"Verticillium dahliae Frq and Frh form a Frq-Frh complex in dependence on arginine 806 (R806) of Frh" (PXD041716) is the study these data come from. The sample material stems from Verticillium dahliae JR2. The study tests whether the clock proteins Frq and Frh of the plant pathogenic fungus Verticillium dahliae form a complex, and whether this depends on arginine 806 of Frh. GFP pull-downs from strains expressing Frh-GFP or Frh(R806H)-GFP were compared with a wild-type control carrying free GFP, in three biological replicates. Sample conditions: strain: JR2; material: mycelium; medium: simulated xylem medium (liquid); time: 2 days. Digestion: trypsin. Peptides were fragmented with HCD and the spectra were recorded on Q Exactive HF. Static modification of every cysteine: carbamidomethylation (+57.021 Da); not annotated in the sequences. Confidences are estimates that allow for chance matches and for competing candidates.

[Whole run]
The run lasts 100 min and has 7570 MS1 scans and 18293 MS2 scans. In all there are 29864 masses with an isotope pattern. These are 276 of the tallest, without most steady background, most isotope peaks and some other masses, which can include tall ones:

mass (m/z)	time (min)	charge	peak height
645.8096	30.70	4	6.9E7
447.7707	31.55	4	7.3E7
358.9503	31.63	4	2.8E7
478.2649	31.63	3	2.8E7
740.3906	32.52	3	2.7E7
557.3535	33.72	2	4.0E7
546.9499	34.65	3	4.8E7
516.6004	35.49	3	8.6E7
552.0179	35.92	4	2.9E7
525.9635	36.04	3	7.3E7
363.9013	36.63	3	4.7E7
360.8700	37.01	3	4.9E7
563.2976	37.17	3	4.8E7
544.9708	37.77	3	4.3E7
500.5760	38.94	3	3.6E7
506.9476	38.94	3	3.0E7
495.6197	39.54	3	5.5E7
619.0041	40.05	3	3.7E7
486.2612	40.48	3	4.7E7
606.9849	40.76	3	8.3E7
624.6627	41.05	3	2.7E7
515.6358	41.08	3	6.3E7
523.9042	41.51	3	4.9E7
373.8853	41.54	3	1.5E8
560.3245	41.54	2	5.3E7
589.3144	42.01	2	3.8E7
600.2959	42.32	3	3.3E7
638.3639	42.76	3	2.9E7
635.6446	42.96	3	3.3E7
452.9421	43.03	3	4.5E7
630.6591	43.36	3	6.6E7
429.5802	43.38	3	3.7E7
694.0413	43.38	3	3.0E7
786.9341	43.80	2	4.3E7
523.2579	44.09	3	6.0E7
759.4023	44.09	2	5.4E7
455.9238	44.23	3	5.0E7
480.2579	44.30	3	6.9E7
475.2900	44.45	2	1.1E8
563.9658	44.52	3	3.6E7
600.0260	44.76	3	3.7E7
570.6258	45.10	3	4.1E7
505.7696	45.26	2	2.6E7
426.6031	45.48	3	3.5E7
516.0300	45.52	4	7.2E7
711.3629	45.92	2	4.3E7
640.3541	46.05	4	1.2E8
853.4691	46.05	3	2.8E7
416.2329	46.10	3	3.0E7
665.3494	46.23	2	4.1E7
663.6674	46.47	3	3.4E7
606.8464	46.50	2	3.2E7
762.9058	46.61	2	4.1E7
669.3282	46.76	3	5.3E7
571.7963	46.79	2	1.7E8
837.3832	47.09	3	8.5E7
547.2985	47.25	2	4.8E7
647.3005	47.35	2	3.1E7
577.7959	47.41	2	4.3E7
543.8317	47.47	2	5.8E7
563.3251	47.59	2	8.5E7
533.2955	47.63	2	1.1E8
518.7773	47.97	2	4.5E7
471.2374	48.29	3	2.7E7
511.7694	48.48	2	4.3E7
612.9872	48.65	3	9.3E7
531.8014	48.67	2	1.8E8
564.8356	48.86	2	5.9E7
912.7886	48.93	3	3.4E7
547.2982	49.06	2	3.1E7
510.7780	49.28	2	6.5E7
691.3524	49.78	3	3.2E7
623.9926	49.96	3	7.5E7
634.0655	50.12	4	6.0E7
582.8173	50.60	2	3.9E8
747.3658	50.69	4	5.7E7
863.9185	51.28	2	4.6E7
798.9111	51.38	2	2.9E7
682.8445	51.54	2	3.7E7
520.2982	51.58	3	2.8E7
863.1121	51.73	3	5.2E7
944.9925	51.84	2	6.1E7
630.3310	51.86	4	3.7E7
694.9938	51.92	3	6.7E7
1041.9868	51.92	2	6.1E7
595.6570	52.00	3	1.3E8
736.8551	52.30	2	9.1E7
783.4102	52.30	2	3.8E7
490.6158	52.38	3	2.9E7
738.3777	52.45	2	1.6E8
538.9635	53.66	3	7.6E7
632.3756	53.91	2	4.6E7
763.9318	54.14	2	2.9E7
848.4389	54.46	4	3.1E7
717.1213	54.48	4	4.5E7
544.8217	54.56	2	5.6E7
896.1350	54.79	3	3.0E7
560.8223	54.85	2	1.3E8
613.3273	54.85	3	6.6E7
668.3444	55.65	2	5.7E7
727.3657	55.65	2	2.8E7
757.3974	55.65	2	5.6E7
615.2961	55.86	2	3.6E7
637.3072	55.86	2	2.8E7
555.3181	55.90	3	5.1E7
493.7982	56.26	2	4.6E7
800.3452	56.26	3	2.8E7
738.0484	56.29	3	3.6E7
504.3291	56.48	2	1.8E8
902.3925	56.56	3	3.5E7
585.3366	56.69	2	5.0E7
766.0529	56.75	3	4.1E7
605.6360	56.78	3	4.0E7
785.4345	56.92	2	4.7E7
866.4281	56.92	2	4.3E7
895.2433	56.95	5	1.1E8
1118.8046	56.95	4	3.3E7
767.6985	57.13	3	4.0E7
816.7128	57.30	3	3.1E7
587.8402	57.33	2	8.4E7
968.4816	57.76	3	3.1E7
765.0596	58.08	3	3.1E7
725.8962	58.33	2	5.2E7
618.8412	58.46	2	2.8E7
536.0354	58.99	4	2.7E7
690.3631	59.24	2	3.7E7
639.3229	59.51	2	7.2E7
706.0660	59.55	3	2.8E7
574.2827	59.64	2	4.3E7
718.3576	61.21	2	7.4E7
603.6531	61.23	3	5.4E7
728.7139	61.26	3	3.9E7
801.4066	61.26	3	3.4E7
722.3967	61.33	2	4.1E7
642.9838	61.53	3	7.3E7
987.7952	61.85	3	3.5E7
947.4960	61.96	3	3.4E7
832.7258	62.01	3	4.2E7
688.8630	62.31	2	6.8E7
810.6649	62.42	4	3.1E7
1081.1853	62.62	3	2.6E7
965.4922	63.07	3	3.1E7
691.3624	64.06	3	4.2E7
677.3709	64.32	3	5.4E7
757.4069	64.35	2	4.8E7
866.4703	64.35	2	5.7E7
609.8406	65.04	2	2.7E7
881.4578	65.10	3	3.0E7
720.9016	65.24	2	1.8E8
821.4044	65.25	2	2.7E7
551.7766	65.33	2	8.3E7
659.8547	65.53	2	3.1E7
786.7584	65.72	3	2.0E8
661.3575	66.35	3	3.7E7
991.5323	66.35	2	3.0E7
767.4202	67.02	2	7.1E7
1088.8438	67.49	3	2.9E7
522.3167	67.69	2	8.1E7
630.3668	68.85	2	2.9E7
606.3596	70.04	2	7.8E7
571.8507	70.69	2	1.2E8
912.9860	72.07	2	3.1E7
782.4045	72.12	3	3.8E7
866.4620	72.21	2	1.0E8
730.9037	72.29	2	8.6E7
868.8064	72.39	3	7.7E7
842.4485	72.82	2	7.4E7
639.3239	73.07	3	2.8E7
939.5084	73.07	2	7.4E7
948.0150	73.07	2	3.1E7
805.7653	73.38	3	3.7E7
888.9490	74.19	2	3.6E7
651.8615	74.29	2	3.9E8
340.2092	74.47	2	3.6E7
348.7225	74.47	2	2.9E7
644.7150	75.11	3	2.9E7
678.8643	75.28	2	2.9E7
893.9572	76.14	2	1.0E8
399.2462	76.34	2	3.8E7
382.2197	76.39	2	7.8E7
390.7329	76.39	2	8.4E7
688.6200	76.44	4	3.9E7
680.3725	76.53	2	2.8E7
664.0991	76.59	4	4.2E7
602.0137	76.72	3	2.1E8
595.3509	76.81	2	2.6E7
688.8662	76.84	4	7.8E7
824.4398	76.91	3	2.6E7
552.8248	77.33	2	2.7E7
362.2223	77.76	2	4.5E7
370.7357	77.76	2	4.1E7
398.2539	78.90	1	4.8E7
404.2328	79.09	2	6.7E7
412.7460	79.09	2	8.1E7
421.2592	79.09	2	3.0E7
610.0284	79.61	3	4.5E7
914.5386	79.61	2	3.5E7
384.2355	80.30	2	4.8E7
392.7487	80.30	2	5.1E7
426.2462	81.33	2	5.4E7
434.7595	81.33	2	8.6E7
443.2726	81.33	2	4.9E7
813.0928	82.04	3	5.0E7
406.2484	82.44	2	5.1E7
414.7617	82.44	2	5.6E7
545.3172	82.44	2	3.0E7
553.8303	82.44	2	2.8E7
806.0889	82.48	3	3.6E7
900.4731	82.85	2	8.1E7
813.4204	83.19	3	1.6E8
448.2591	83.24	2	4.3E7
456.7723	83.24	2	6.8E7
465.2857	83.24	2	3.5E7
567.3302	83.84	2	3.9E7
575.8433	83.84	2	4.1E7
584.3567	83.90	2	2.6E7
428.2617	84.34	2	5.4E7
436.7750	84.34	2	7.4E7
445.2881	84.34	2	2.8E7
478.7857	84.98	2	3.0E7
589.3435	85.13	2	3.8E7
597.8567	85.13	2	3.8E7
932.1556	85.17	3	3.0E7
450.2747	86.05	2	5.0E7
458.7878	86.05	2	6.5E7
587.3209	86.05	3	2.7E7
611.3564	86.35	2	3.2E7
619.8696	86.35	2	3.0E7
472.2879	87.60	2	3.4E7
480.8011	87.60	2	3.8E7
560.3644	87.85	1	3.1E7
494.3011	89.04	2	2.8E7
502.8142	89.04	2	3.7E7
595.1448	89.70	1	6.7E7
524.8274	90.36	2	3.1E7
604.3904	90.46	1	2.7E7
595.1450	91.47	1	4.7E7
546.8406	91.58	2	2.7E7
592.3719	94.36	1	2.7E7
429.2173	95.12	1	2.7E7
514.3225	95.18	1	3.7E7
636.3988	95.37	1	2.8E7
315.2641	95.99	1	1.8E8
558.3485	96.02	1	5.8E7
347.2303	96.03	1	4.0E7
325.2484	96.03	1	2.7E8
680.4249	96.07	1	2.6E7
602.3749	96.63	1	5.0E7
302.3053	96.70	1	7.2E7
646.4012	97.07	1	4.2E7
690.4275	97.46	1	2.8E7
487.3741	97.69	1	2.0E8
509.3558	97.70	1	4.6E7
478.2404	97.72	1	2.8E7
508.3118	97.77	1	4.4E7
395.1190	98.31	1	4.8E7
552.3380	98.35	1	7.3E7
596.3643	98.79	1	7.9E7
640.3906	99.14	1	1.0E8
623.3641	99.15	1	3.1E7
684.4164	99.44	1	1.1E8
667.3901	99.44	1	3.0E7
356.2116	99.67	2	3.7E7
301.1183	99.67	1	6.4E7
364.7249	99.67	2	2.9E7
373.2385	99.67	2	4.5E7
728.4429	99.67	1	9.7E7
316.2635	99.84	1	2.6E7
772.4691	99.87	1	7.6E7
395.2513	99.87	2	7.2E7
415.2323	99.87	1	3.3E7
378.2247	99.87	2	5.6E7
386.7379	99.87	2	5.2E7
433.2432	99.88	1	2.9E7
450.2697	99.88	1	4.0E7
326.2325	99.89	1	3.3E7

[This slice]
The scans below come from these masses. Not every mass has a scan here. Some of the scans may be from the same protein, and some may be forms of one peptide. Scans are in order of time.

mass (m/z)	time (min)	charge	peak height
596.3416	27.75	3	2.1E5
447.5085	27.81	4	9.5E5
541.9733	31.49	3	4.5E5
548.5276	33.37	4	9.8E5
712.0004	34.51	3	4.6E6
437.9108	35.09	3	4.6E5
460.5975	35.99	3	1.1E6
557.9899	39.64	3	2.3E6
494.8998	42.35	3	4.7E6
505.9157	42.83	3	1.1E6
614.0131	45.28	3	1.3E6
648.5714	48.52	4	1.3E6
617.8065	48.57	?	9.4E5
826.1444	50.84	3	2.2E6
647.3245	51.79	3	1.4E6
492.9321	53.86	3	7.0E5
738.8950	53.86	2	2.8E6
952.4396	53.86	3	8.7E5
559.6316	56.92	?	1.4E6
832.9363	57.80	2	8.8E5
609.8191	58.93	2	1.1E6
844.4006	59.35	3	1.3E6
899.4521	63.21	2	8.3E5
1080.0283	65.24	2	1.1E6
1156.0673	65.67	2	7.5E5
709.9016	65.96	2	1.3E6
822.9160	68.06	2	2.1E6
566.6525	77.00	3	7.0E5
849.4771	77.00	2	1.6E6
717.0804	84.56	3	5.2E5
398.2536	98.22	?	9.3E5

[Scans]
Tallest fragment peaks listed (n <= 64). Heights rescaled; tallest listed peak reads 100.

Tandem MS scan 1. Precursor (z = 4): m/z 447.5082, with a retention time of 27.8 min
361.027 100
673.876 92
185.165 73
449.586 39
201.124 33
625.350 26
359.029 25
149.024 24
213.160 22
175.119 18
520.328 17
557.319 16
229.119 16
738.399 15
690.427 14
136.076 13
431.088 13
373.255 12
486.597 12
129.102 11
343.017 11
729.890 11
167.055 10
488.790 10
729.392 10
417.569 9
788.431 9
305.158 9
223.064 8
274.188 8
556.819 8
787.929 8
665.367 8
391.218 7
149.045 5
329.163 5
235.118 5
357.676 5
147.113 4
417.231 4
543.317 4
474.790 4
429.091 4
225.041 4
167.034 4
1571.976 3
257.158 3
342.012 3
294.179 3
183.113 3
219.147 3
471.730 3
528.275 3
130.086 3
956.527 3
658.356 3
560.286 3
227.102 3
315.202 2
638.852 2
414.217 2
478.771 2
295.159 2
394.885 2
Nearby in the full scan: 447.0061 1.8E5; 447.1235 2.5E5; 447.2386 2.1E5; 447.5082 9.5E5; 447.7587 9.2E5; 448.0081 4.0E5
Call: VIVEPHRHEGIFVVR (99%)
Labelled peaks: y(11)^2+ at 673.876, a(2) at 185.165, y(11)^3+ at 449.586, int. VE-CO at 201.124, y(10)^2+ at 625.350, b(2) at 213.160, y(1) at 175.119, y(4) at 520.328, int. VE at 229.119, y(12)^2+ at 738.399, y(6) at 690.427, y(3) at 373.255, y(12)-NH3^2+ at 729.890, y(12)-H2O^2+ at 729.392, y(13)^2+ isotope at 788.431, y(2) at 274.188, y(9)^2+ at 556.819, y(13)^2+ at 787.929, y(11)-NH3^2+ at 665.367, int. PHR at 391.218, int. PH at 235.118, y(10)^3+ at 417.231, y(2)-NH3 at 257.158, int. PHRH at 528.275, y(8) at 956.527, int. EP at 227.102, y(8)^2+ at 478.771

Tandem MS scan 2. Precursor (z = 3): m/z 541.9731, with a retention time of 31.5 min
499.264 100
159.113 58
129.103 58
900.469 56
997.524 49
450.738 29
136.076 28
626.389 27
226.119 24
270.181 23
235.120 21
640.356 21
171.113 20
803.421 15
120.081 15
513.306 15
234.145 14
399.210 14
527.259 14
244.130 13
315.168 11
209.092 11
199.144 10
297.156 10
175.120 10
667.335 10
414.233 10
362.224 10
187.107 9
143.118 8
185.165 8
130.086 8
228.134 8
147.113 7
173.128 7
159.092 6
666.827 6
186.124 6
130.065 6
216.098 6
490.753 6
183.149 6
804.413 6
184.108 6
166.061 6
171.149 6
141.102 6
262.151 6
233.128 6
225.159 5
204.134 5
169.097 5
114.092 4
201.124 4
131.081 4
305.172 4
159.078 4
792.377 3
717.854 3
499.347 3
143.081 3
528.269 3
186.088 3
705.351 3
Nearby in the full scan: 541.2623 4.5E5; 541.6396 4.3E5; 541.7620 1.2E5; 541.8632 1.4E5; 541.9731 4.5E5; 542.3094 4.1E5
Call: DKAVVLPPYLQHSR as its M+1 isotope (99%)
Labelled peaks: y(8)^2+ at 499.264, y(7) at 900.469, y(8) at 997.524, y(7)^2+ at 450.738, Imm-Y at 136.076, b(6) at 626.389, b(2)-H2O at 226.119, int. AVV at 270.181, y(5) at 640.356, int. AV at 171.113, y(6) at 803.421, b(5) at 513.306, y(3) at 399.210, b(2) at 244.130, b(3) at 315.168, int. VV at 199.144, b(3)-H2O at 297.156, y(1) at 175.120, b(4) at 414.233, b(7)^2+ at 362.224, int. AV-CO at 143.118, y(8)-NH3^2+ at 490.753, int. VV-CO at 171.149, y(2) at 262.151

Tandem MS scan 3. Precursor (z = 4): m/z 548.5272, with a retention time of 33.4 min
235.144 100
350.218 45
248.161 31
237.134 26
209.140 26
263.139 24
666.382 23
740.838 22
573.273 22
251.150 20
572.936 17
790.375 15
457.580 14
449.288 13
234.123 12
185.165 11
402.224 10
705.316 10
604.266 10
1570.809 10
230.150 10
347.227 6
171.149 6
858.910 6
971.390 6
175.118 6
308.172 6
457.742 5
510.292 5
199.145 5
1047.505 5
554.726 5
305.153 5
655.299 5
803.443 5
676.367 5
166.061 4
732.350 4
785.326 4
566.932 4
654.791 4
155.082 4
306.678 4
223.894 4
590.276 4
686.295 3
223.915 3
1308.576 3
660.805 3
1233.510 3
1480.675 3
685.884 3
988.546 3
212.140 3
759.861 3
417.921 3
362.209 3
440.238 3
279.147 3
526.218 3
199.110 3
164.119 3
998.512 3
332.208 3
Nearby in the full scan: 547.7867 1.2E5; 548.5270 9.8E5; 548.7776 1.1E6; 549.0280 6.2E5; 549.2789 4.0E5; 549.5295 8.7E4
Call: YVVIHVATTCDEHGVYVTK (99%)
Labelled peaks: a(2) at 235.144, int. VIH at 350.218, y(2) at 248.161, int. HV at 237.134, int. HV-CO at 209.140, b(2) at 263.139, y(6) at 666.382, y(13)^2+ at 740.838, y(15)^3+ isotope at 573.273, int. IH at 251.150, y(15)^3+ at 572.936, y(14)^2+ at 790.375, int. VVIH at 449.288, y(7)^2+ at 402.224, y(12)^2+ at 705.316, y(10)^2+ at 604.266, y(2)-H2O at 230.150, y(3) at 347.227, int. VV-CO at 171.149, y(15)^2+ at 858.910, int. HVA at 308.172, y(8)-H2O^2+ at 457.742, y(4) at 510.292, int. VV at 199.145, y(9) at 1047.505, y(7) at 803.443, y(11)^2+ at 654.791, b(5)^2+ at 306.678, y(11) at 1308.576, y(13) at 1480.675, b(3) at 362.209

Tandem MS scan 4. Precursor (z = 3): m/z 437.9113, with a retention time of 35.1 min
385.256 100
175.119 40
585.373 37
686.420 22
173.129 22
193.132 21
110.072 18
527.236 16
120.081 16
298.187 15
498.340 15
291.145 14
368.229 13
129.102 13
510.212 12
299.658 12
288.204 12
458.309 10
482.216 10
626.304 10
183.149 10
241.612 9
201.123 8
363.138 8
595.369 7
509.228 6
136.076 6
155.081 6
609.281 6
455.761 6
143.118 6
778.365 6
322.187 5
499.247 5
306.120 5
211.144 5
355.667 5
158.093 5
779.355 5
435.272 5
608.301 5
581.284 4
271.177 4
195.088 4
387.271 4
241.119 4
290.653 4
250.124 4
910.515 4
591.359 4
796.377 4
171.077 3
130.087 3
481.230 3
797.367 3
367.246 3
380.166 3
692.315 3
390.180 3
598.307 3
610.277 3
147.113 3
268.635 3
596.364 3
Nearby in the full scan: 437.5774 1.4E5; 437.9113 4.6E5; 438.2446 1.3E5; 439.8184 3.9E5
Call: QGHGFVTSLPIR (99%)
Labelled peaks: y(3) at 385.256, y(1) at 175.119, y(5) at 585.373, y(6) at 686.420, int. VT-CO at 173.129, y(3)^2+ at 193.132, Imm-H at 110.072, b(5) at 527.236, Imm-F at 120.081, y(4) at 498.340, y(3)-NH3 at 368.229, b(5)-NH3 at 510.212, y(2) at 288.204, b(6) at 626.304, int. LP-CO at 183.149, int. VT at 201.123, b(4)-NH3 at 363.138, b(5)-H2O at 509.228, b(6)-NH3 at 609.281, b(3)-NH3 at 306.120, int. LP at 211.144, b(7)-NH3^2+ at 355.667, a(2) at 158.093, y(2)-NH3 at 271.177, int. GH at 195.088, b(8)-H2O at 796.377, y(3)-H2O at 367.246, b(4) at 380.166, a(6) at 598.307

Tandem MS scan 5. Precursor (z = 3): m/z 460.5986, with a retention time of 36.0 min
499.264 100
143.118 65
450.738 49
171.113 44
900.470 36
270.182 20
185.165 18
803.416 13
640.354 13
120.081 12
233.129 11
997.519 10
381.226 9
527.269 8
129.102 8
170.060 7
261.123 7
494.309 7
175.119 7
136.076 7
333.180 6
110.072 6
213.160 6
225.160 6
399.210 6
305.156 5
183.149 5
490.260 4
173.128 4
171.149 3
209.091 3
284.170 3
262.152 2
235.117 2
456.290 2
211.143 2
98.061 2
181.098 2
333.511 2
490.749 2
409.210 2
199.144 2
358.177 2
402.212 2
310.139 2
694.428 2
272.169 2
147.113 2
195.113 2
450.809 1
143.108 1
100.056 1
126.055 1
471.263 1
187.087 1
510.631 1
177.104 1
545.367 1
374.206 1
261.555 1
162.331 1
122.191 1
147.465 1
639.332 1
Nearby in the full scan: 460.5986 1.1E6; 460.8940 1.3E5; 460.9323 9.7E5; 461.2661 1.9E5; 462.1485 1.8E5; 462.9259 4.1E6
Call: AVVLPPYLQHSR (99%)
Labelled peaks: y(8)^2+ at 499.264, a(2) at 143.118, y(7)^2+ at 450.738, b(2) at 171.113, y(7) at 900.470, b(3) at 270.182, int. VL-CO at 185.165, y(6) at 803.416, y(5) at 640.354, int. PY-CO at 233.129, y(8) at 997.519, y(4) at 527.269, int. PY at 261.123, y(1) at 175.119, Imm-Y at 136.076, Imm-H at 110.072, int. VL at 213.160, y(3) at 399.210, int. LP-CO at 183.149, y(8)-H2O^2+ at 490.260, int. VV-CO at 171.149, y(2) at 262.152, int. LP at 211.143, y(8)-NH3^2+ at 490.749, int. VV at 199.144, int. PPY at 358.177, y(6)^2+ at 402.212, int. PP at 195.113, int. LPPY at 471.263, int. PYL at 374.206

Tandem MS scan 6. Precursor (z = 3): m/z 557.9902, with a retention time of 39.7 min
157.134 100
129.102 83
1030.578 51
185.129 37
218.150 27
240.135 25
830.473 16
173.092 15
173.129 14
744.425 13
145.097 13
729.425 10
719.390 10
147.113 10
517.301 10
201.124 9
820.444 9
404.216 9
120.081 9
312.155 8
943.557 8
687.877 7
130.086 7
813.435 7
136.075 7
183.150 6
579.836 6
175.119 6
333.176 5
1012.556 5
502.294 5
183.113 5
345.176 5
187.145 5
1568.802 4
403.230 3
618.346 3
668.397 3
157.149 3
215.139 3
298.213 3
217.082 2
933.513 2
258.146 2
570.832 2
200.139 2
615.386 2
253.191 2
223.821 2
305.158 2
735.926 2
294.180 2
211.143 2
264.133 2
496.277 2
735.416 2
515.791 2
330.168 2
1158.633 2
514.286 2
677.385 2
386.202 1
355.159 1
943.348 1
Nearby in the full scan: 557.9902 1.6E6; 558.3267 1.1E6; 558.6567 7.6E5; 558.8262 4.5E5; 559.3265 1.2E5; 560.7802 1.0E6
Call: AILSEKPLTTTLADAK (99%)
Labelled peaks: a(2) at 157.134, y(1)-H2O at 129.102, y(10) at 1030.578, b(2) at 185.129, y(2) at 218.150, int. EK-H2O at 240.135, y(14)^2+ at 744.425, y(7) at 719.390, y(1) at 147.113, y(5) at 517.301, y(2)-NH3 at 201.124, y(8) at 820.444, y(4) at 404.216, int. LSE-H2O at 312.155, y(13)^2+ at 687.877, y(1)-NH3 at 130.086, int. PL-CO at 183.150, y(11)^2+ at 579.836, y(3) at 333.176, y(10)-H2O at 1012.556, int. SEK at 345.176, int. LT-CO at 187.145, y(6) at 618.346, int. LT at 215.139, b(3) at 298.213, int. SE at 217.082, y(9) at 933.513, int. EK at 258.146, y(11)-H2O^2+ at 570.832, y(2)-H2O at 200.139, int. PL at 211.143, b(5)-H2O at 496.277, y(14)-H2O^2+ at 735.416, y(10)^2+ at 515.791, int. LSE at 330.168, b(5) at 514.286, y(4)-H2O at 386.202
Likely co-fragmented peptide: TALTNLVNAAK, charge 2, m/z 558.33; its peaks: b(2) at 173.092, y(4) at 403.230, y(6) at 615.386, y(7) at 729.425, y(8) at 830.473, y(9) at 943.557

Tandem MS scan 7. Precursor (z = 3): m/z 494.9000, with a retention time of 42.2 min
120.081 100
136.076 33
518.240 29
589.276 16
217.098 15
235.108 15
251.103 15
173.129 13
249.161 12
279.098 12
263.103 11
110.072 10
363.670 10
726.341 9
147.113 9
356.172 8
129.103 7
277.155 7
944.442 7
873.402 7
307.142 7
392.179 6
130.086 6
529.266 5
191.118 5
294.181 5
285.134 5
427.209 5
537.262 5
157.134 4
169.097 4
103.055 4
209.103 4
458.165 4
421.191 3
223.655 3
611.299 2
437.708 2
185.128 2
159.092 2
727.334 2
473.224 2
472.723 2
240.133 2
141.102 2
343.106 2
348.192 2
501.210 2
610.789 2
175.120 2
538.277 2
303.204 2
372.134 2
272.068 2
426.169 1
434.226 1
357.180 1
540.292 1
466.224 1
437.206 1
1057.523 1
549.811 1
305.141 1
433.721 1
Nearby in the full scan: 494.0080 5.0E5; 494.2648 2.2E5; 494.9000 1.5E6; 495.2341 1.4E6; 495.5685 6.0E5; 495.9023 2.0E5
Call: FDYLAFHAPNCK (99%)
Labelled peaks: Imm-F at 120.081, Imm-Y at 136.076, y(4) at 518.240, y(5) at 589.276, a(2) at 235.108, int. DY-CO at 251.103, int. YL-CO at 249.161, int. DY at 279.098, b(2) at 263.103, Imm-H at 110.072, y(6)^2+ at 363.670, y(6) at 726.341, y(1) at 147.113, int. AFH at 356.172, y(1)-H2O at 129.103, int. YL at 277.155, y(8) at 944.442, y(7) at 873.402, y(2) at 307.142, int. DYL at 392.179, y(1)-NH3 at 130.086, y(9)^2+ at 529.266, int. FH at 285.134, int. AFHA at 427.209, int. LA-CO at 157.134, int. AP at 169.097, int. HA at 209.103, y(3) at 421.191, int. LA at 185.128, y(8)^2+ isotope at 473.224, y(8)^2+ at 472.723, int. AP-CO at 141.102, int. YLA at 348.192, y(4)-NH3 at 501.210, int. PNC at 372.134, b(3) at 426.169, y(7)^2+ at 437.206, y(9) at 1057.523

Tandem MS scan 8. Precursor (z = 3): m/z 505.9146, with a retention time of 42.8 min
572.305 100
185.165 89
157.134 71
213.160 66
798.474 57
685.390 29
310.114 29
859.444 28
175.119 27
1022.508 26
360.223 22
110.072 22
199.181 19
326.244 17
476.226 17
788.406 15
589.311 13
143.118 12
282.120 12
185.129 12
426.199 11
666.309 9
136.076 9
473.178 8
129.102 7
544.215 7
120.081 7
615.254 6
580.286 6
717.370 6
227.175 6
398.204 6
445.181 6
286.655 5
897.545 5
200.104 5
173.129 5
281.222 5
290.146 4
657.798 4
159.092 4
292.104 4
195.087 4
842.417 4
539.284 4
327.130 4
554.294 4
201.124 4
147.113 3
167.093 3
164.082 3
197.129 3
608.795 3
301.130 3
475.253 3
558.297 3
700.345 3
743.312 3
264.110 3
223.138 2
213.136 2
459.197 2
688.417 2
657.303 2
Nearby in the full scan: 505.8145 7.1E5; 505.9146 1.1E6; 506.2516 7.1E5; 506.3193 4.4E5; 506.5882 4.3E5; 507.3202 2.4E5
Call: AIN(deam)GHYAAQIWDR (99%)
Labelled peaks: a(2) at 157.134, int. N(deam)GH at 310.114, y(7) at 859.444, y(1) at 175.119, y(8) at 1022.508, Imm-H at 110.072, y(3) at 476.226, y(6) at 788.406, y(4) at 589.311, b(2) at 185.129, y(11)^2+ at 666.309, Imm-Y at 136.076, int. N(deam)GHY at 473.178, y(9)^2+ at 580.286, y(5) at 717.370, y(2) at 290.146, y(11)-NH3^2+ at 657.798, Imm-W at 159.092, y(7)-NH3 at 842.417, y(10)^2+ at 608.795, y(5)-NH3 at 700.345, y(3)-NH3 at 459.197, b(6) at 657.303

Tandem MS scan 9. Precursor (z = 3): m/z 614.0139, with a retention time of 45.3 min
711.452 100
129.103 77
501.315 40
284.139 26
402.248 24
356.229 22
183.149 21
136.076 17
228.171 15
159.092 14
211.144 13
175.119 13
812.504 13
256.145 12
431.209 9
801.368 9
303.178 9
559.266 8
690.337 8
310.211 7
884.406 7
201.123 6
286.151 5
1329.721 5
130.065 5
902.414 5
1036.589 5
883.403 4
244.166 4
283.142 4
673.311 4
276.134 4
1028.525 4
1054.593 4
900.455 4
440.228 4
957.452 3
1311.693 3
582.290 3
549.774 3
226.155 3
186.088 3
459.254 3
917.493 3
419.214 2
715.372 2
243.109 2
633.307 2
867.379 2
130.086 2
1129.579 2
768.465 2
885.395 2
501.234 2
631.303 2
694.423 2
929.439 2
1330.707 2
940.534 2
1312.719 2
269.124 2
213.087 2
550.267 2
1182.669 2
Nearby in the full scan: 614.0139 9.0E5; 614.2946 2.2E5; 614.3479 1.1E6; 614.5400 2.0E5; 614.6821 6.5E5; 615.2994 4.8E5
Call: VKPWFQGGQTPLVVQR (99%)
Labelled peaks: y(6) at 711.452, y(4) at 501.315, int. PW at 284.139, y(3) at 402.248, y(6)^2+ at 356.229, b(2) at 228.171, Imm-W at 159.092, b(2)-NH3 at 211.144, y(1) at 175.119, y(7) at 812.504, int. PW-CO at 256.145, int. PWF at 431.209, y(2) at 303.178, int. PWFQ at 559.266, int. PLV at 310.211, y(2)-NH3 at 286.151, y(12) at 1329.721, y(10)-H2O at 1036.589, int. PWFQGG at 673.311, int. FQ at 276.134, b(9) at 1028.525, y(10) at 1054.593, int. KP at 226.155, int. QG at 186.088, int. QGG at 243.109, b(10) at 1129.579, y(6)-NH3 at 694.423, y(12)-NH3 at 1312.719, y(11) at 1182.669

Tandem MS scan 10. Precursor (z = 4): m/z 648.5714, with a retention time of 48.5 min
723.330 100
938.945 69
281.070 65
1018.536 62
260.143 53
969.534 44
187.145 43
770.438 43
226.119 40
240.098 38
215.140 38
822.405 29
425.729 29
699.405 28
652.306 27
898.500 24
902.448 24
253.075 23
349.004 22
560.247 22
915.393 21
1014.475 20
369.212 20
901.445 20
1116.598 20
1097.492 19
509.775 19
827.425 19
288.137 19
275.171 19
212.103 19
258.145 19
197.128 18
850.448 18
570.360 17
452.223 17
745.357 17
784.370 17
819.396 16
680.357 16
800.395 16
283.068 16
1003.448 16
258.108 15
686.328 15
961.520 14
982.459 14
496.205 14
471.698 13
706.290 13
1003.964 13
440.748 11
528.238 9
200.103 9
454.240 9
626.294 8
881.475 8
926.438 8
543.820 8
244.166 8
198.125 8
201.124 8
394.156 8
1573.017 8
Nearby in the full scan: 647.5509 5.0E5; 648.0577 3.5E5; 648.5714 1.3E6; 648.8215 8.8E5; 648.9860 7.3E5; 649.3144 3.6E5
Call: EQLTLEPFERDHCLVAAEYNR as its M+1 isotope (90%)
Labelled peaks: y(6) at 723.330, y(15)^2+ at 938.945, b(2)-H2O at 240.098, y(7) at 822.405, y(5) at 652.306, y(3) at 452.223, y(16)^2+ at 1003.448, b(2) at 258.108, y(15)^3+ at 626.294

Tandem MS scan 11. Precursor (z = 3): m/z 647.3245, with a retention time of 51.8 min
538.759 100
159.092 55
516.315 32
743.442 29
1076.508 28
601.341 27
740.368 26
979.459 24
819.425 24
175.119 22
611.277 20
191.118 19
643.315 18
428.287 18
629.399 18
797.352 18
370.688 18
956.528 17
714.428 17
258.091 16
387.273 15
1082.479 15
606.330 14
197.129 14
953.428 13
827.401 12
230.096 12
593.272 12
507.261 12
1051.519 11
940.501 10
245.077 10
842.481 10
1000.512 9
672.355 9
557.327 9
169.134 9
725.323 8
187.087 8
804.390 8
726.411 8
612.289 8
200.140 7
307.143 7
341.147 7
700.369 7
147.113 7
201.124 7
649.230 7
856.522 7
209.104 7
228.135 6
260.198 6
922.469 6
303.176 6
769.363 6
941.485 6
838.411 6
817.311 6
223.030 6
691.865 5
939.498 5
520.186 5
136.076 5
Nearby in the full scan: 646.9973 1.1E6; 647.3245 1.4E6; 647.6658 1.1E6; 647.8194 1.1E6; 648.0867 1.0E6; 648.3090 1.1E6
Call: HASDTVWWNQINAIQR as its M+1 isotope (99%)
Labelled peaks: Imm-W at 159.092, y(5) at 601.341, y(1) at 175.119, b(6) at 611.277, b(7) at 797.352, y(8) at 956.528, y(6) at 714.428, b(6)-H2O at 593.272, y(8)-NH3 isotope at 940.501, y(7) at 842.481, b(2) at 209.104, y(2) at 303.176, a(7) at 769.363, y(8)-NH3 at 939.498

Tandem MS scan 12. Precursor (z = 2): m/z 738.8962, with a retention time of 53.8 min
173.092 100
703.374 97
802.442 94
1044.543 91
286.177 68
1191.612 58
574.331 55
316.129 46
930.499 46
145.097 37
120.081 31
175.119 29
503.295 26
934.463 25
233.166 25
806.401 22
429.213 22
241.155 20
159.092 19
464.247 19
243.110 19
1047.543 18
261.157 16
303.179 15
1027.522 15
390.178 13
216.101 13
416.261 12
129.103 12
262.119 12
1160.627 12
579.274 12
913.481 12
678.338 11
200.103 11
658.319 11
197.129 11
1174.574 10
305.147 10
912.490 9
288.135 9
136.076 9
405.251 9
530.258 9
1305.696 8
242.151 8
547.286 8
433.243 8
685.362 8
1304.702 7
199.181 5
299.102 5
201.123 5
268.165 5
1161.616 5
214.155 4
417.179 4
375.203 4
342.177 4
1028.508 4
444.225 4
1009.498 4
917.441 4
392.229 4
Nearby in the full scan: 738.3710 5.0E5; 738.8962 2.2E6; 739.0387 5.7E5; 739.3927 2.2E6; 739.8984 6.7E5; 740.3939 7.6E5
Call: TALFNQVEASLQR (99%)
Labelled peaks: b(2) at 173.092, y(6) at 703.374, y(7) at 802.442, y(9) at 1044.543, b(3) at 286.177, y(10) at 1191.612, y(5) at 574.331, y(8) at 930.499, a(2) at 145.097, Imm-F at 120.081, y(1) at 175.119, y(4) at 503.295, int. NQ at 243.110, y(2) at 303.179, y(9)-NH3 at 1027.522, int. FNQ at 390.178, y(3) at 416.261, int. FN at 262.119, y(8)-NH3 at 913.481, b(6)-NH3 at 658.319, y(10)-NH3 at 1174.574, y(8)-H2O at 912.490, a(4) at 405.251, b(5)-NH3 at 530.258, y(11) isotope at 1305.696, int. LQ at 242.151, b(5) at 547.286, b(4) at 433.243, y(6)-H2O at 685.362, y(11) at 1304.702, int. SL at 201.123, b(3)-H2O at 268.165, int. LQ-CO at 214.155, int. LFN at 375.203, int. NQV at 342.177

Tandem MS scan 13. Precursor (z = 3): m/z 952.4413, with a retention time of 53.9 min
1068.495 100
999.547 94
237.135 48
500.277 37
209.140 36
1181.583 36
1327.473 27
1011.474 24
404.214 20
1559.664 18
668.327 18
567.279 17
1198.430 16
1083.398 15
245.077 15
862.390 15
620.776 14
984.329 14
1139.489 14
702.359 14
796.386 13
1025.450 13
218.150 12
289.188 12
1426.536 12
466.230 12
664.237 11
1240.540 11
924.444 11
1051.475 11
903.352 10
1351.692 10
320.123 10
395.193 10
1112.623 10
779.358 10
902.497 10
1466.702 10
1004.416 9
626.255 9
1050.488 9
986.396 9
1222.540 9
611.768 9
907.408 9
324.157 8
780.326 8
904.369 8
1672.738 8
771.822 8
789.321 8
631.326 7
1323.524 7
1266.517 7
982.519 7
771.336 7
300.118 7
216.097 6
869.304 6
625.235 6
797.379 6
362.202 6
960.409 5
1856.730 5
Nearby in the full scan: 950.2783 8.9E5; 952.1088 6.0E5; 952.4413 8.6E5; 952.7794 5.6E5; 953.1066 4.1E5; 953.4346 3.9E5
Call: HDWADDEDVDEVSTELPPTQTITNK (90%)
Labelled peaks: y(9) at 999.547, y(9)^2+ at 500.277, b(11) at 1327.473, b(10) at 1198.430, b(9) at 1083.398, b(8) at 984.329, b(12) at 1426.536, b(11)^2+ at 664.237, y(10) at 1112.623, y(8) at 902.497, y(9)-NH3 at 982.519, b(7) at 869.304, b(5) at 625.235, y(3) at 362.202, b(16) at 1856.730

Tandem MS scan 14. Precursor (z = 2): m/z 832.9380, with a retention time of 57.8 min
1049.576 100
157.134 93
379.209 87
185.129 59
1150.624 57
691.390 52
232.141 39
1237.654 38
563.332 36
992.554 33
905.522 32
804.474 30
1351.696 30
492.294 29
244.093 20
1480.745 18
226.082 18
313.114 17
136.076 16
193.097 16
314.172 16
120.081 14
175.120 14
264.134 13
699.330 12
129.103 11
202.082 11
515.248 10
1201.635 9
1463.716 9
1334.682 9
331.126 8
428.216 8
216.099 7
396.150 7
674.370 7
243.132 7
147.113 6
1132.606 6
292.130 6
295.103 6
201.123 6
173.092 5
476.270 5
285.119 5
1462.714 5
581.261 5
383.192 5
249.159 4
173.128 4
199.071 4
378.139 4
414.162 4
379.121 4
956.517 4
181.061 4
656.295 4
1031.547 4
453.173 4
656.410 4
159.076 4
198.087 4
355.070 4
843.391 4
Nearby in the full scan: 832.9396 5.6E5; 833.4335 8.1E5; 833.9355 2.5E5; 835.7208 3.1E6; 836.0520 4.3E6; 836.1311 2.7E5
Call: AIENSTGSTIQAIFGR (99%)
Labelled peaks: y(10) at 1049.576, a(2) at 157.134, y(3) at 379.209, b(2) at 185.129, y(11) at 1150.624, y(6) at 691.390, y(2) at 232.141, y(12) at 1237.654, y(5) at 563.332, y(9) at 992.554, y(8) at 905.522, y(7) at 804.474, y(13) at 1351.696, y(4) at 492.294, int. EN at 244.093, y(14) at 1480.745, int. EN-H2O at 226.082, int. ENS-H2O at 313.114, b(3) at 314.172, Imm-F at 120.081, y(1) at 175.120, int. NS at 202.082, b(5) at 515.248, y(14)-NH3 at 1463.716, y(13)-NH3 at 1334.682, int. ENS at 331.126, b(4) at 428.216, int. EN-CO at 216.099, y(6)-NH3 at 674.370, y(11)-H2O at 1132.606, b(7)-NH3 at 656.295, int. TG at 159.076, b(9)-H2O at 843.391

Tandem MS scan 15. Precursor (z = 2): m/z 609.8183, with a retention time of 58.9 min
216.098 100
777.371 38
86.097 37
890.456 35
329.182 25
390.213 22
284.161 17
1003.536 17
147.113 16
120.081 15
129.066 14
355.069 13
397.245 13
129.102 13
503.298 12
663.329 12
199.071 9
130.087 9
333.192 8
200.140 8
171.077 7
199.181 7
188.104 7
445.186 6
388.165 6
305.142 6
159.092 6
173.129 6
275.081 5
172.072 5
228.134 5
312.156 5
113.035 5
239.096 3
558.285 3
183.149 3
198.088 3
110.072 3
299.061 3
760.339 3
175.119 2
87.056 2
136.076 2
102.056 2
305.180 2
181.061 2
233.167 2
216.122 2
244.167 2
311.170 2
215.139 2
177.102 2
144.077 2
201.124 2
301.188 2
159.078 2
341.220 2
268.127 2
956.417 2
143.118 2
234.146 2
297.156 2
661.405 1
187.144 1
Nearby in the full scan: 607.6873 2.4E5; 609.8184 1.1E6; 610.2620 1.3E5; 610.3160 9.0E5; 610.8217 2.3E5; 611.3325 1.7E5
Call: TNLLNCLGWK (99%)
Labelled peaks: b(2) at 216.098, y(6) at 777.371, Imm-L/I at 86.097, y(7) at 890.456, b(3) at 329.182, y(3) at 390.213, y(8) at 1003.536, y(1) at 147.113, y(1)-H2O at 129.102, y(4) at 503.298, y(5) at 663.329, b(2)-NH3 at 199.071, y(1)-NH3 at 130.087, y(2) at 333.192, int. NL-CO at 200.140, a(2) at 188.104, int. NCLG at 445.186, int. LNC at 388.165, Imm-W at 159.092, int. NC at 275.081, int. NL at 228.134, b(3)-NH3 at 312.156, b(2)-H2O at 198.088, y(6)-NH3 at 760.339, Imm-N at 87.056, b(3)-H2O at 311.170, a(3) at 301.188, int. NLL at 341.220

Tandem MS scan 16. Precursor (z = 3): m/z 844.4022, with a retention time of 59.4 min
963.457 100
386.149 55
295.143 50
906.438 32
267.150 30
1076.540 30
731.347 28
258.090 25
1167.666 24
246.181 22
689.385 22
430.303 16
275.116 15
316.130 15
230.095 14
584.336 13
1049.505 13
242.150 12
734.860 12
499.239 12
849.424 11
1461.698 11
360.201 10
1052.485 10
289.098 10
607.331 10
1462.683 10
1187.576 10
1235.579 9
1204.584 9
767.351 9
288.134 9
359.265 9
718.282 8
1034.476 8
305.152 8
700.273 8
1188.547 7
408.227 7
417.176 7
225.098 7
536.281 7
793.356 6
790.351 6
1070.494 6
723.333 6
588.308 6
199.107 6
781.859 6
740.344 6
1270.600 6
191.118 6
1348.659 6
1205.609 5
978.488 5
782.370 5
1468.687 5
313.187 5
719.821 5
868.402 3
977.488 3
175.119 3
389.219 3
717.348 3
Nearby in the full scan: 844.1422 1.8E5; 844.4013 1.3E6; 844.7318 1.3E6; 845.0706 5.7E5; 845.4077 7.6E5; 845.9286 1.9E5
Call: FFIQACTTTPCQLGGCGSDAIVK (99%)
Labelled peaks: y(10) at 963.457, int. PCQ at 386.149, b(2) at 295.143, y(9) at 906.438, a(2) at 267.150, y(11) at 1076.540, y(14)^2+ at 731.347, int. PC at 258.090, y(2) at 246.181, y(7) at 689.385, y(4) at 430.303, int. PC-CO at 230.095, int. IQ at 242.150, y(8) at 849.424, y(14) at 1461.698, b(9)-H2O at 1052.485, int. CQ at 289.098, b(5) at 607.331, y(12)-NH3 at 1187.576, y(12) at 1204.584, b(6) at 767.351, y(3) at 359.265, b(3) at 408.227, b(4) at 536.281, b(9) at 1070.494, int. TP at 199.107, y(15)^2+ at 781.859, int. IQA at 313.187, b(7) at 868.402, int. FIQ at 389.219

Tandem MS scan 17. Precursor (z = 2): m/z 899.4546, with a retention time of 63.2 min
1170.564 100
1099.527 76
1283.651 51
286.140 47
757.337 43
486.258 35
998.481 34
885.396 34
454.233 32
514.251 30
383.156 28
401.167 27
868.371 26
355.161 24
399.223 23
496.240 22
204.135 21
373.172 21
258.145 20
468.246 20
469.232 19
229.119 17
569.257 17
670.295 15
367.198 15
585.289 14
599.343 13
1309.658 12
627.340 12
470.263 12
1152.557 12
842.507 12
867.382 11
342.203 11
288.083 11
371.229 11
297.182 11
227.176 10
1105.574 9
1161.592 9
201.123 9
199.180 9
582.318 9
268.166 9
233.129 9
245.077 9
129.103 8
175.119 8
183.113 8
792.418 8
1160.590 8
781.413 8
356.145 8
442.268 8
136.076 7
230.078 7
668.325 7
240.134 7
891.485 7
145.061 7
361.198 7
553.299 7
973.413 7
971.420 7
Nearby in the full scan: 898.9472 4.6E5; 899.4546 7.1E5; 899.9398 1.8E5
Call: LDN(deam)GLLATIQSTDSYGK as its M+1 isotope (90%)
Labelled peaks: y(11) at 1170.564, y(10) at 1099.527, y(12) at 1283.651, int. N(deam)GL at 286.140, y(7) at 757.337, a(5) at 486.258, y(9) at 998.481, y(8) at 885.396, y(4) at 454.233, b(5) at 514.251, b(4)-H2O at 383.156, b(4) at 401.167, y(8)-NH3 at 868.371, int. N(deam)GLL at 399.223, b(5)-H2O at 496.240, y(2) at 204.135, a(4) at 373.172, b(2) at 229.119, y(5) at 569.257, y(3) at 367.198, a(6) at 599.343, b(6) at 627.340, y(11)-H2O at 1152.557, y(8)-H2O at 867.382, int. DN(deam)G at 288.083, int. LL at 227.176, a(2) at 201.123, int. LL-CO at 199.180, y(1)-H2O at 129.103, b(8)-H2O at 781.413, Imm-Y at 136.076

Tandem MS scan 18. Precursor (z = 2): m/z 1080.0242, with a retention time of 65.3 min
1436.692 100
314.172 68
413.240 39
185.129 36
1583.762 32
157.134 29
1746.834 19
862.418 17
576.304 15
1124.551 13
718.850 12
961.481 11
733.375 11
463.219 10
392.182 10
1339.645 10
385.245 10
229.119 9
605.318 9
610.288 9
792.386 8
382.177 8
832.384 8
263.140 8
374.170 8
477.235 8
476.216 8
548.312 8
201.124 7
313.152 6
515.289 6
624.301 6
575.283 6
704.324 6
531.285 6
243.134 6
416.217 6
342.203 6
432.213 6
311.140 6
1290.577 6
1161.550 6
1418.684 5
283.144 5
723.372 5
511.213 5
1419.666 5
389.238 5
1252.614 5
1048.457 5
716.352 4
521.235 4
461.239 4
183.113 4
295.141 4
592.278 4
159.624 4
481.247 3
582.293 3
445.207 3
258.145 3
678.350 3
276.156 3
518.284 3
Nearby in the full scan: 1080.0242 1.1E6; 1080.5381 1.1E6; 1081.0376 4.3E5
Call: AIEVYFPSQYVEQSELEK (90%)
Labelled peaks: y(12) at 1436.692, b(3) at 314.172, b(4) at 413.240, b(2) at 185.129, y(13) at 1583.762, a(2) at 157.134, y(14) at 1746.834, y(7) at 862.418, b(5) at 576.304, y(9) at 1124.551, y(12)^2+ at 718.850, y(8) at 961.481, y(6) at 733.375, int. EVY at 392.182, y(11) at 1339.645, a(4) at 385.245, int. EV at 229.119, y(5) at 605.318, y(13)^2+ at 792.386, int. VY at 263.140, int. EVY-H2O at 374.170, int. PSQY at 476.216, a(5) at 548.312, int. EV-CO at 201.124, int. PSQ at 313.152, int. PSQYV at 575.283, int. PSQYVE at 704.324, int. IE at 243.134, int. IEV at 342.203, int. YF at 311.140, y(12)-H2O at 1418.684, int. YF-CO at 283.144, b(6) at 723.372, y(12)-NH3 at 1419.666, y(3) at 389.238, y(10) at 1252.614, y(6)-NH3 at 716.352, int. PSQ-H2O at 295.141, y(2)-H2O at 258.145, y(2) at 276.156, y(4) at 518.284

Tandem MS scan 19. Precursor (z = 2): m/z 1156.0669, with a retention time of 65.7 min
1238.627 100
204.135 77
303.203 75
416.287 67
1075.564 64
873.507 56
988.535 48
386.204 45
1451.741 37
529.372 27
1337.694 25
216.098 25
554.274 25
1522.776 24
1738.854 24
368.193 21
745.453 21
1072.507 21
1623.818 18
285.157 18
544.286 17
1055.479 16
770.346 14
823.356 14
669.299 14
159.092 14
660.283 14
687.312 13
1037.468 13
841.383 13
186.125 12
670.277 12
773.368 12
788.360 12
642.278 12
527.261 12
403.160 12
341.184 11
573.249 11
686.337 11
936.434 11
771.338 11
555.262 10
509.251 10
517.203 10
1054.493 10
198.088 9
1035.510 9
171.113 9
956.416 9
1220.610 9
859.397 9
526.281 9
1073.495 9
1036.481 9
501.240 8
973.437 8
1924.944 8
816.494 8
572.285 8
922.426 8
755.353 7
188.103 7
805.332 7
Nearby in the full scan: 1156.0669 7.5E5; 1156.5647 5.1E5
Call: GLNTWDTANVYSN(deam)GASEIIVGK as its M+1 isotope (90%)
Labelled peaks: y(12) at 1238.627, y(2) at 204.135, y(3) at 303.203, y(4) at 416.287, y(11) at 1075.564, y(9) at 873.507, y(10) at 988.535, b(4) at 386.204, y(14) at 1451.741, y(5) at 529.372, y(13) at 1337.694, int. NT at 216.098, b(5)-H2O at 554.274, y(15) at 1522.776, y(17) at 1738.854, b(4)-H2O at 368.193, y(7) at 745.453, b(10) at 1072.507, y(16) at 1623.818, b(3) at 285.157, a(5) at 544.286, b(10)-NH3 at 1055.479, b(7)-H2O at 770.346, b(6)-H2O at 669.299, Imm-W at 159.092, b(6) at 687.312, b(8)-H2O at 841.383, y(2)-H2O at 186.125, b(7) at 788.360, int. TWD at 403.160, b(7)-NH3 at 771.338, b(5)-NH3 at 555.262, int. NTWD at 517.203, b(10)-H2O at 1054.493, int. NT-H2O at 198.088, b(2) at 171.113, b(9)-NH3 at 956.416, y(12)-H2O at 1220.610, b(8) at 859.397, b(9) at 973.437, y(18) at 1924.944, b(5) at 572.285, int. NT-CO at 188.103

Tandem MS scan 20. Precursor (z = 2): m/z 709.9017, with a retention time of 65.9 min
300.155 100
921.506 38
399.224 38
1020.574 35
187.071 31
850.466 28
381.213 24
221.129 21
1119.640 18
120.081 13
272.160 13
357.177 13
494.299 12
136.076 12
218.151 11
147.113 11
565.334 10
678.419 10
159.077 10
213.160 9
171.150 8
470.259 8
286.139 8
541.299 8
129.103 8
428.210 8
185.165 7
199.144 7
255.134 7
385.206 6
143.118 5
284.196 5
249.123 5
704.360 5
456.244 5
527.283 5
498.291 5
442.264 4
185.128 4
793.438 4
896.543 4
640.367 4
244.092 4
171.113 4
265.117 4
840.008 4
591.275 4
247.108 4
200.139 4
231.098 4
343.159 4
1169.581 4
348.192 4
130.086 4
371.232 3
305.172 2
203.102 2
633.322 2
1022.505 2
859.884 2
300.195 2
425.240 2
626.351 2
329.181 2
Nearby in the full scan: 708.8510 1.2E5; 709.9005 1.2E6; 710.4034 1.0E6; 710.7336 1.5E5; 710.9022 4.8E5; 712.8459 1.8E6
Call: DAIVVAGDIALYAK (99%)
Labelled peaks: b(3) at 300.155, y(9) at 921.506, b(4) at 399.224, y(10) at 1020.574, b(2) at 187.071, y(8) at 850.466, y(3) at 381.213, y(11) at 1119.640, a(3) at 272.160, int. AGDI at 357.177, y(4) at 494.299, Imm-Y at 136.076, y(2) at 218.151, y(1) at 147.113, y(5) at 565.334, y(6) at 678.419, a(2) at 159.077, int. IV at 213.160, int. VV-CO at 171.150, int. GDI at 286.139, y(1)-H2O at 129.103, int. IV-CO at 185.165, int. VV at 199.144, int. VA-CO at 143.118, int. AIV at 284.196, b(5) at 498.291, int. AI at 185.128, y(7) at 793.438, int. AGD at 244.092, int. VA at 171.113, y(2)-H2O at 200.139, int. VAGD at 343.159, int. ALY at 348.192, y(1)-NH3 at 130.086, a(4) at 371.232, b(7) at 626.351

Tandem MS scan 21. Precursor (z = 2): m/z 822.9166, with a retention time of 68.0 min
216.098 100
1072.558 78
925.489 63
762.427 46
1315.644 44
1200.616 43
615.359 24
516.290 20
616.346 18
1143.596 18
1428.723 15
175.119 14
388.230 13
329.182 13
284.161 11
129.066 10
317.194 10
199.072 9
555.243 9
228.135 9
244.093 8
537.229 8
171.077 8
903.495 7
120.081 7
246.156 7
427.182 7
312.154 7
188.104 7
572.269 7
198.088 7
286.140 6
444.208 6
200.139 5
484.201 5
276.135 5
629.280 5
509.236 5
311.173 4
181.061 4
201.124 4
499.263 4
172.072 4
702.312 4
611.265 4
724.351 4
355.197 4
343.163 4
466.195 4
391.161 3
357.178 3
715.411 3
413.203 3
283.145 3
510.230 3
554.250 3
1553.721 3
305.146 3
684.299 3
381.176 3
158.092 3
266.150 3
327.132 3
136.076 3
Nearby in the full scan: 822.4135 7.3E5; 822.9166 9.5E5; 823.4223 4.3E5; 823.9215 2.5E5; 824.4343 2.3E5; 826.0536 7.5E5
Call: TNLDGAFYFVQAAAR as its M+1 isotope (90%)
Labelled peaks: b(2) at 216.098, y(9) at 1072.558, y(8) at 925.489, y(7) at 762.427, y(12) at 1315.644, y(11) at 1200.616, y(6) at 615.359, y(5) at 516.290, y(10) at 1143.596, y(13) at 1428.723, y(1) at 175.119, y(4) at 388.230, b(3) at 329.182, int. GA at 129.066, y(3) at 317.194, b(2)-NH3 at 199.072, b(6)-NH3 at 555.243, int. NL at 228.135, int. DGA at 244.093, Imm-F at 120.081, y(2) at 246.156, b(4)-NH3 at 427.182, b(3)-NH3 at 312.154, a(2) at 188.104, b(6) at 572.269, b(2)-H2O at 198.088, int. LDG at 286.140, b(4) at 444.208, int. NL-CO at 200.139, b(5)-NH3 at 484.201, int. GAF at 276.135, b(3)-H2O at 311.173, y(5)-NH3 at 499.263, b(7)-NH3 at 702.312, int. NLD at 343.163, int. DGAF at 391.161, int. LDGA at 357.178, y(1)-NH3 at 158.092, Imm-Y at 136.076

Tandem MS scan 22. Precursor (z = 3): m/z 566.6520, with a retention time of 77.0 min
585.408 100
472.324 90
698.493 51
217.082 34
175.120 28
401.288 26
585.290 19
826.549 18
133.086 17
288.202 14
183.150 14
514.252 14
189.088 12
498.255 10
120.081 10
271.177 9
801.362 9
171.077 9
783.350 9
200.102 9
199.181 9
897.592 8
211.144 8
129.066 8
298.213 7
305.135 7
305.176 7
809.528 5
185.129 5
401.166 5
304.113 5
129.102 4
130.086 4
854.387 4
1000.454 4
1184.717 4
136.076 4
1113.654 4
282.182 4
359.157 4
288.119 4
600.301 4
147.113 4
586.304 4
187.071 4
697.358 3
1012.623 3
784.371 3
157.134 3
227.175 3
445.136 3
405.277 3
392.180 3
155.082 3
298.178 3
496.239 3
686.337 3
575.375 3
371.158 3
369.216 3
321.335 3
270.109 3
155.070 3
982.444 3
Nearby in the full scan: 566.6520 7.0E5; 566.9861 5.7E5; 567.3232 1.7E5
Call: TDSPIATDAQLIALLR (99%)
Labelled peaks: y(5) at 585.408, y(4) at 472.324, y(6) at 698.493, b(2) at 217.082, y(1) at 175.120, y(3) at 401.288, b(6) at 585.290, y(7) at 826.549, y(2) at 288.202, int. PI-CO at 183.150, b(5) at 514.252, a(2) at 189.088, int. PIATD at 498.255, y(2)-NH3 at 271.177, b(8) at 801.362, b(8)-H2O at 783.350, int. AQ at 200.102, int. LI-CO at 199.181, y(8) at 897.592, int. PI at 211.144, int. LIA at 298.213, y(7)-NH3 at 809.528, int. IA at 185.129, b(4) at 401.166, b(3) at 304.113, b(9)-H2O at 854.387, b(10) at 1000.454, y(11) at 1184.717, y(10) at 1113.654, int. PIA at 282.182, int. ATDA at 359.157, int. ATD at 288.119, int. DA at 187.071, y(9) at 1012.623, int. IA-CO at 157.134, int. LI at 227.175, int. SPI at 298.178, b(5)-H2O at 496.239, b(7) at 686.337, int. SPIA at 369.216, int. ATD-H2O at 270.109, b(10)-H2O at 982.444

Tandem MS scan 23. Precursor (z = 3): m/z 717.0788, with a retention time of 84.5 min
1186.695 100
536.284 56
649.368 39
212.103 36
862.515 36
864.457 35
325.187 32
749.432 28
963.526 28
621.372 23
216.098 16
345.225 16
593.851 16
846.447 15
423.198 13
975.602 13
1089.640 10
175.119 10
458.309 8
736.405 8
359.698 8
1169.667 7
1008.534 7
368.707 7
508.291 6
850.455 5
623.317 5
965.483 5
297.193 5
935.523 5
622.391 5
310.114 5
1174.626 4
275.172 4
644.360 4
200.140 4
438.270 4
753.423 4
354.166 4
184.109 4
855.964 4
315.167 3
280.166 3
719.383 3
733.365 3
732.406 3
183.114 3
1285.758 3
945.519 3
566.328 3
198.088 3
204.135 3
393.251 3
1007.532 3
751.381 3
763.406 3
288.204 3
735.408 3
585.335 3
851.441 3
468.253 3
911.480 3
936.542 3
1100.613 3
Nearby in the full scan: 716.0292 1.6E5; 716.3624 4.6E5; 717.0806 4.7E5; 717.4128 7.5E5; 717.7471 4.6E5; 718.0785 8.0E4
Call: HGDLLISQVPNILQYLGIR (99%)
Labelled peaks: y(10) at 1186.695, b(5) at 536.284, b(6) at 649.368, b(4)^2+ at 212.103, y(7) at 862.515, b(8) at 864.457, b(6)^2+ at 325.187, y(6) at 749.432, b(9) at 963.526, y(5) at 621.372, int. SQ at 216.098, y(3) at 345.225, y(10)^2+ at 593.851, b(4) at 423.198, y(8) at 975.602, y(9) at 1089.640, y(1) at 175.119, y(4) at 458.309, b(7) at 736.405, b(7)-H2O^2+ at 359.698, y(10)-NH3 at 1169.667, b(7)^2+ at 368.707, a(5) at 508.291, b(3) at 310.114, b(11) at 1174.626, b(12)^2+ at 644.360, int. PNIL at 438.270, int. SQV at 315.167, y(6)-NH3 at 732.406, y(11) at 1285.758, b(9)-H2O at 945.519, int. PNILQ at 566.328, int. SQ-H2O at 198.088, y(2) at 288.204, y(10)-NH3^2+ at 585.335

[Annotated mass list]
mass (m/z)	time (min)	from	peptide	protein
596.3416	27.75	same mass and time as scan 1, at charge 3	VIVEPHRHEGIFVVR	rRNA 2'-O-methyltransferase fibrillarin (A0A2J8FH27)
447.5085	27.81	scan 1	VIVEPHRHEGIFVVR	rRNA 2'-O-methyltransferase fibrillarin (A0A2J8FH27)
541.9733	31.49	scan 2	DKAVVLPPYLQHSR as its M+1 isotope	Uncharacterized protein (A0A2J8E2W2)
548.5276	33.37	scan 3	YVVIHVATTCDEHGVYVTK	Uncharacterized protein (A0A2J8E2W2)
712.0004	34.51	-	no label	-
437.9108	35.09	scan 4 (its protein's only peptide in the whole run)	QGHGFVTSLPIR	2-succinylbenzoate-CoA ligase (A0A2J8DQP6) (rests on one peptide)
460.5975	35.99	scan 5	AVVLPPYLQHSR	Uncharacterized protein (A0A2J8E2W2)
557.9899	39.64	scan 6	AILSEKPLTTTLADAK	D-xylose 1-dehydrogenase (NADP(+), D-xylono-1,5-lactone-forming) (A0A2J8DMG6)
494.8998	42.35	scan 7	FDYLAFHAPNCK	Hydroxymethylglutaryl-CoA synthase (A0A444RLL0)
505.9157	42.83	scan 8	AIN(deam)GHYAAQIWDR	D-xylose 1-dehydrogenase (NADP(+), D-xylono-1,5-lactone-forming) (A0A2J8DMG6)
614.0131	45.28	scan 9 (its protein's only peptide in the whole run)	VKPWFQGGQTPLVVQR	Large ribosomal subunit protein uL15/eL18 domain-containing protein (A0AA44WF08) (rests on one peptide)
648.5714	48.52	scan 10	EQLTLEPFERDHCLVAAEYNR as its M+1 isotope	rRNA 2'-O-methyltransferase fibrillarin (A0A2J8FH27)
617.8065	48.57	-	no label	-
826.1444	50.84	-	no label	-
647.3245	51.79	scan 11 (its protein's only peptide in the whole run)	HASDTVWWNQINAIQR as its M+1 isotope	Carboxylic ester hydrolase (A0A366NHX5) (rests on one peptide)
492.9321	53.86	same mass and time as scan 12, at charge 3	TALFNQVEASLQR	NADP-dependent oxidoreductase domain-containing protein (A0AA44WGH3)
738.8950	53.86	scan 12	TALFNQVEASLQR	NADP-dependent oxidoreductase domain-containing protein (A0AA44WGH3)
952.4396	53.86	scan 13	HDWADDEDVDEVSTELPPTQTITNK	TIF35
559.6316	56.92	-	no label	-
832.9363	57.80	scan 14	AIENSTGSTIQAIFGR	D-xylose 1-dehydrogenase (NADP(+), D-xylono-1,5-lactone-forming) (A0A2J8DMG6)
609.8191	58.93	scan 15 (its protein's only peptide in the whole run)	TNLLNCLGWK	Uncharacterized protein (A0A444S581) (rests on one peptide)
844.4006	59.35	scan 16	FFIQACTTTPCQLGGCGSDAIVK	NADH-ubiquinone oxidoreductase 24 kDa subunit (A0A2J8ES62)
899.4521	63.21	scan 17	LDN(deam)GLLATIQSTDSYGK as its M+1 isotope	D-xylose 1-dehydrogenase (NADP(+), D-xylono-1,5-lactone-forming) (A0A2J8DMG6)
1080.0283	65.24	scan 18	AIEVYFPSQYVEQSELEK	Hydroxymethylglutaryl-CoA synthase (A0A444RLL0)
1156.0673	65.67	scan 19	GLNTWDTANVYSN(deam)GASEIIVGK as its M+1 isotope	NADP-dependent oxidoreductase domain-containing protein (A0AA44WGH3)
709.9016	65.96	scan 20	DAIVVAGDIALYAK	Hydroxymethylglutaryl-CoA synthase (A0A444RLL0)
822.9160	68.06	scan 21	TNLDGAFYFVQAAAR as its M+1 isotope	-
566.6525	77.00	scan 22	TDSPIATDAQLIALLR	AIM41
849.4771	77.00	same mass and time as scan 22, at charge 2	TDSPIATDAQLIALLR	AIM41
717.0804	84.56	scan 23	HGDLLISQVPNILQYLGIR	Glutathione S-transferase (A0A2J8C1I6)
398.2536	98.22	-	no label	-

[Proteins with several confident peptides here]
- Scans 1 and 10: 2 peptides of rRNA 2'-O-methyltransferase fibrillarin (BJF96_g9615, A0A2J8FH27). These scans cover residues 84-98 and 302-322 of its 325 residues.
- Scans 2, 3 and 5: 3 peptides of Uncharacterized protein (VDGE_01381, A0A2J8E2W2). These scans cover residues 15-33 and 131-144 of its 628 residues.
- Scans 6, 8, 14 and 17: 4 peptides of D-xylose 1-dehydrogenase (NADP(+), D-xylono-1,5-lactone-forming) (BJF96_g3293, A0A2J8DMG6). These scans cover residues 19-34, 89-104, 146-158 and 220-236 of its 334 residues.
- Scans 7, 18 and 20: 3 peptides of Hydroxymethylglutaryl-CoA synthase (VDGE_10091, A0A444RLL0). These scans cover residues 52-69, 181-194 and 289-300 of its 492 residues.
- Scans 12 and 19: 2 peptides of NADP-dependent oxidoreductase domain-containing protein (BJF96_g6342, A0AA44WGH3). These scans cover residues 66-87 and 139-151 of its 362 residues.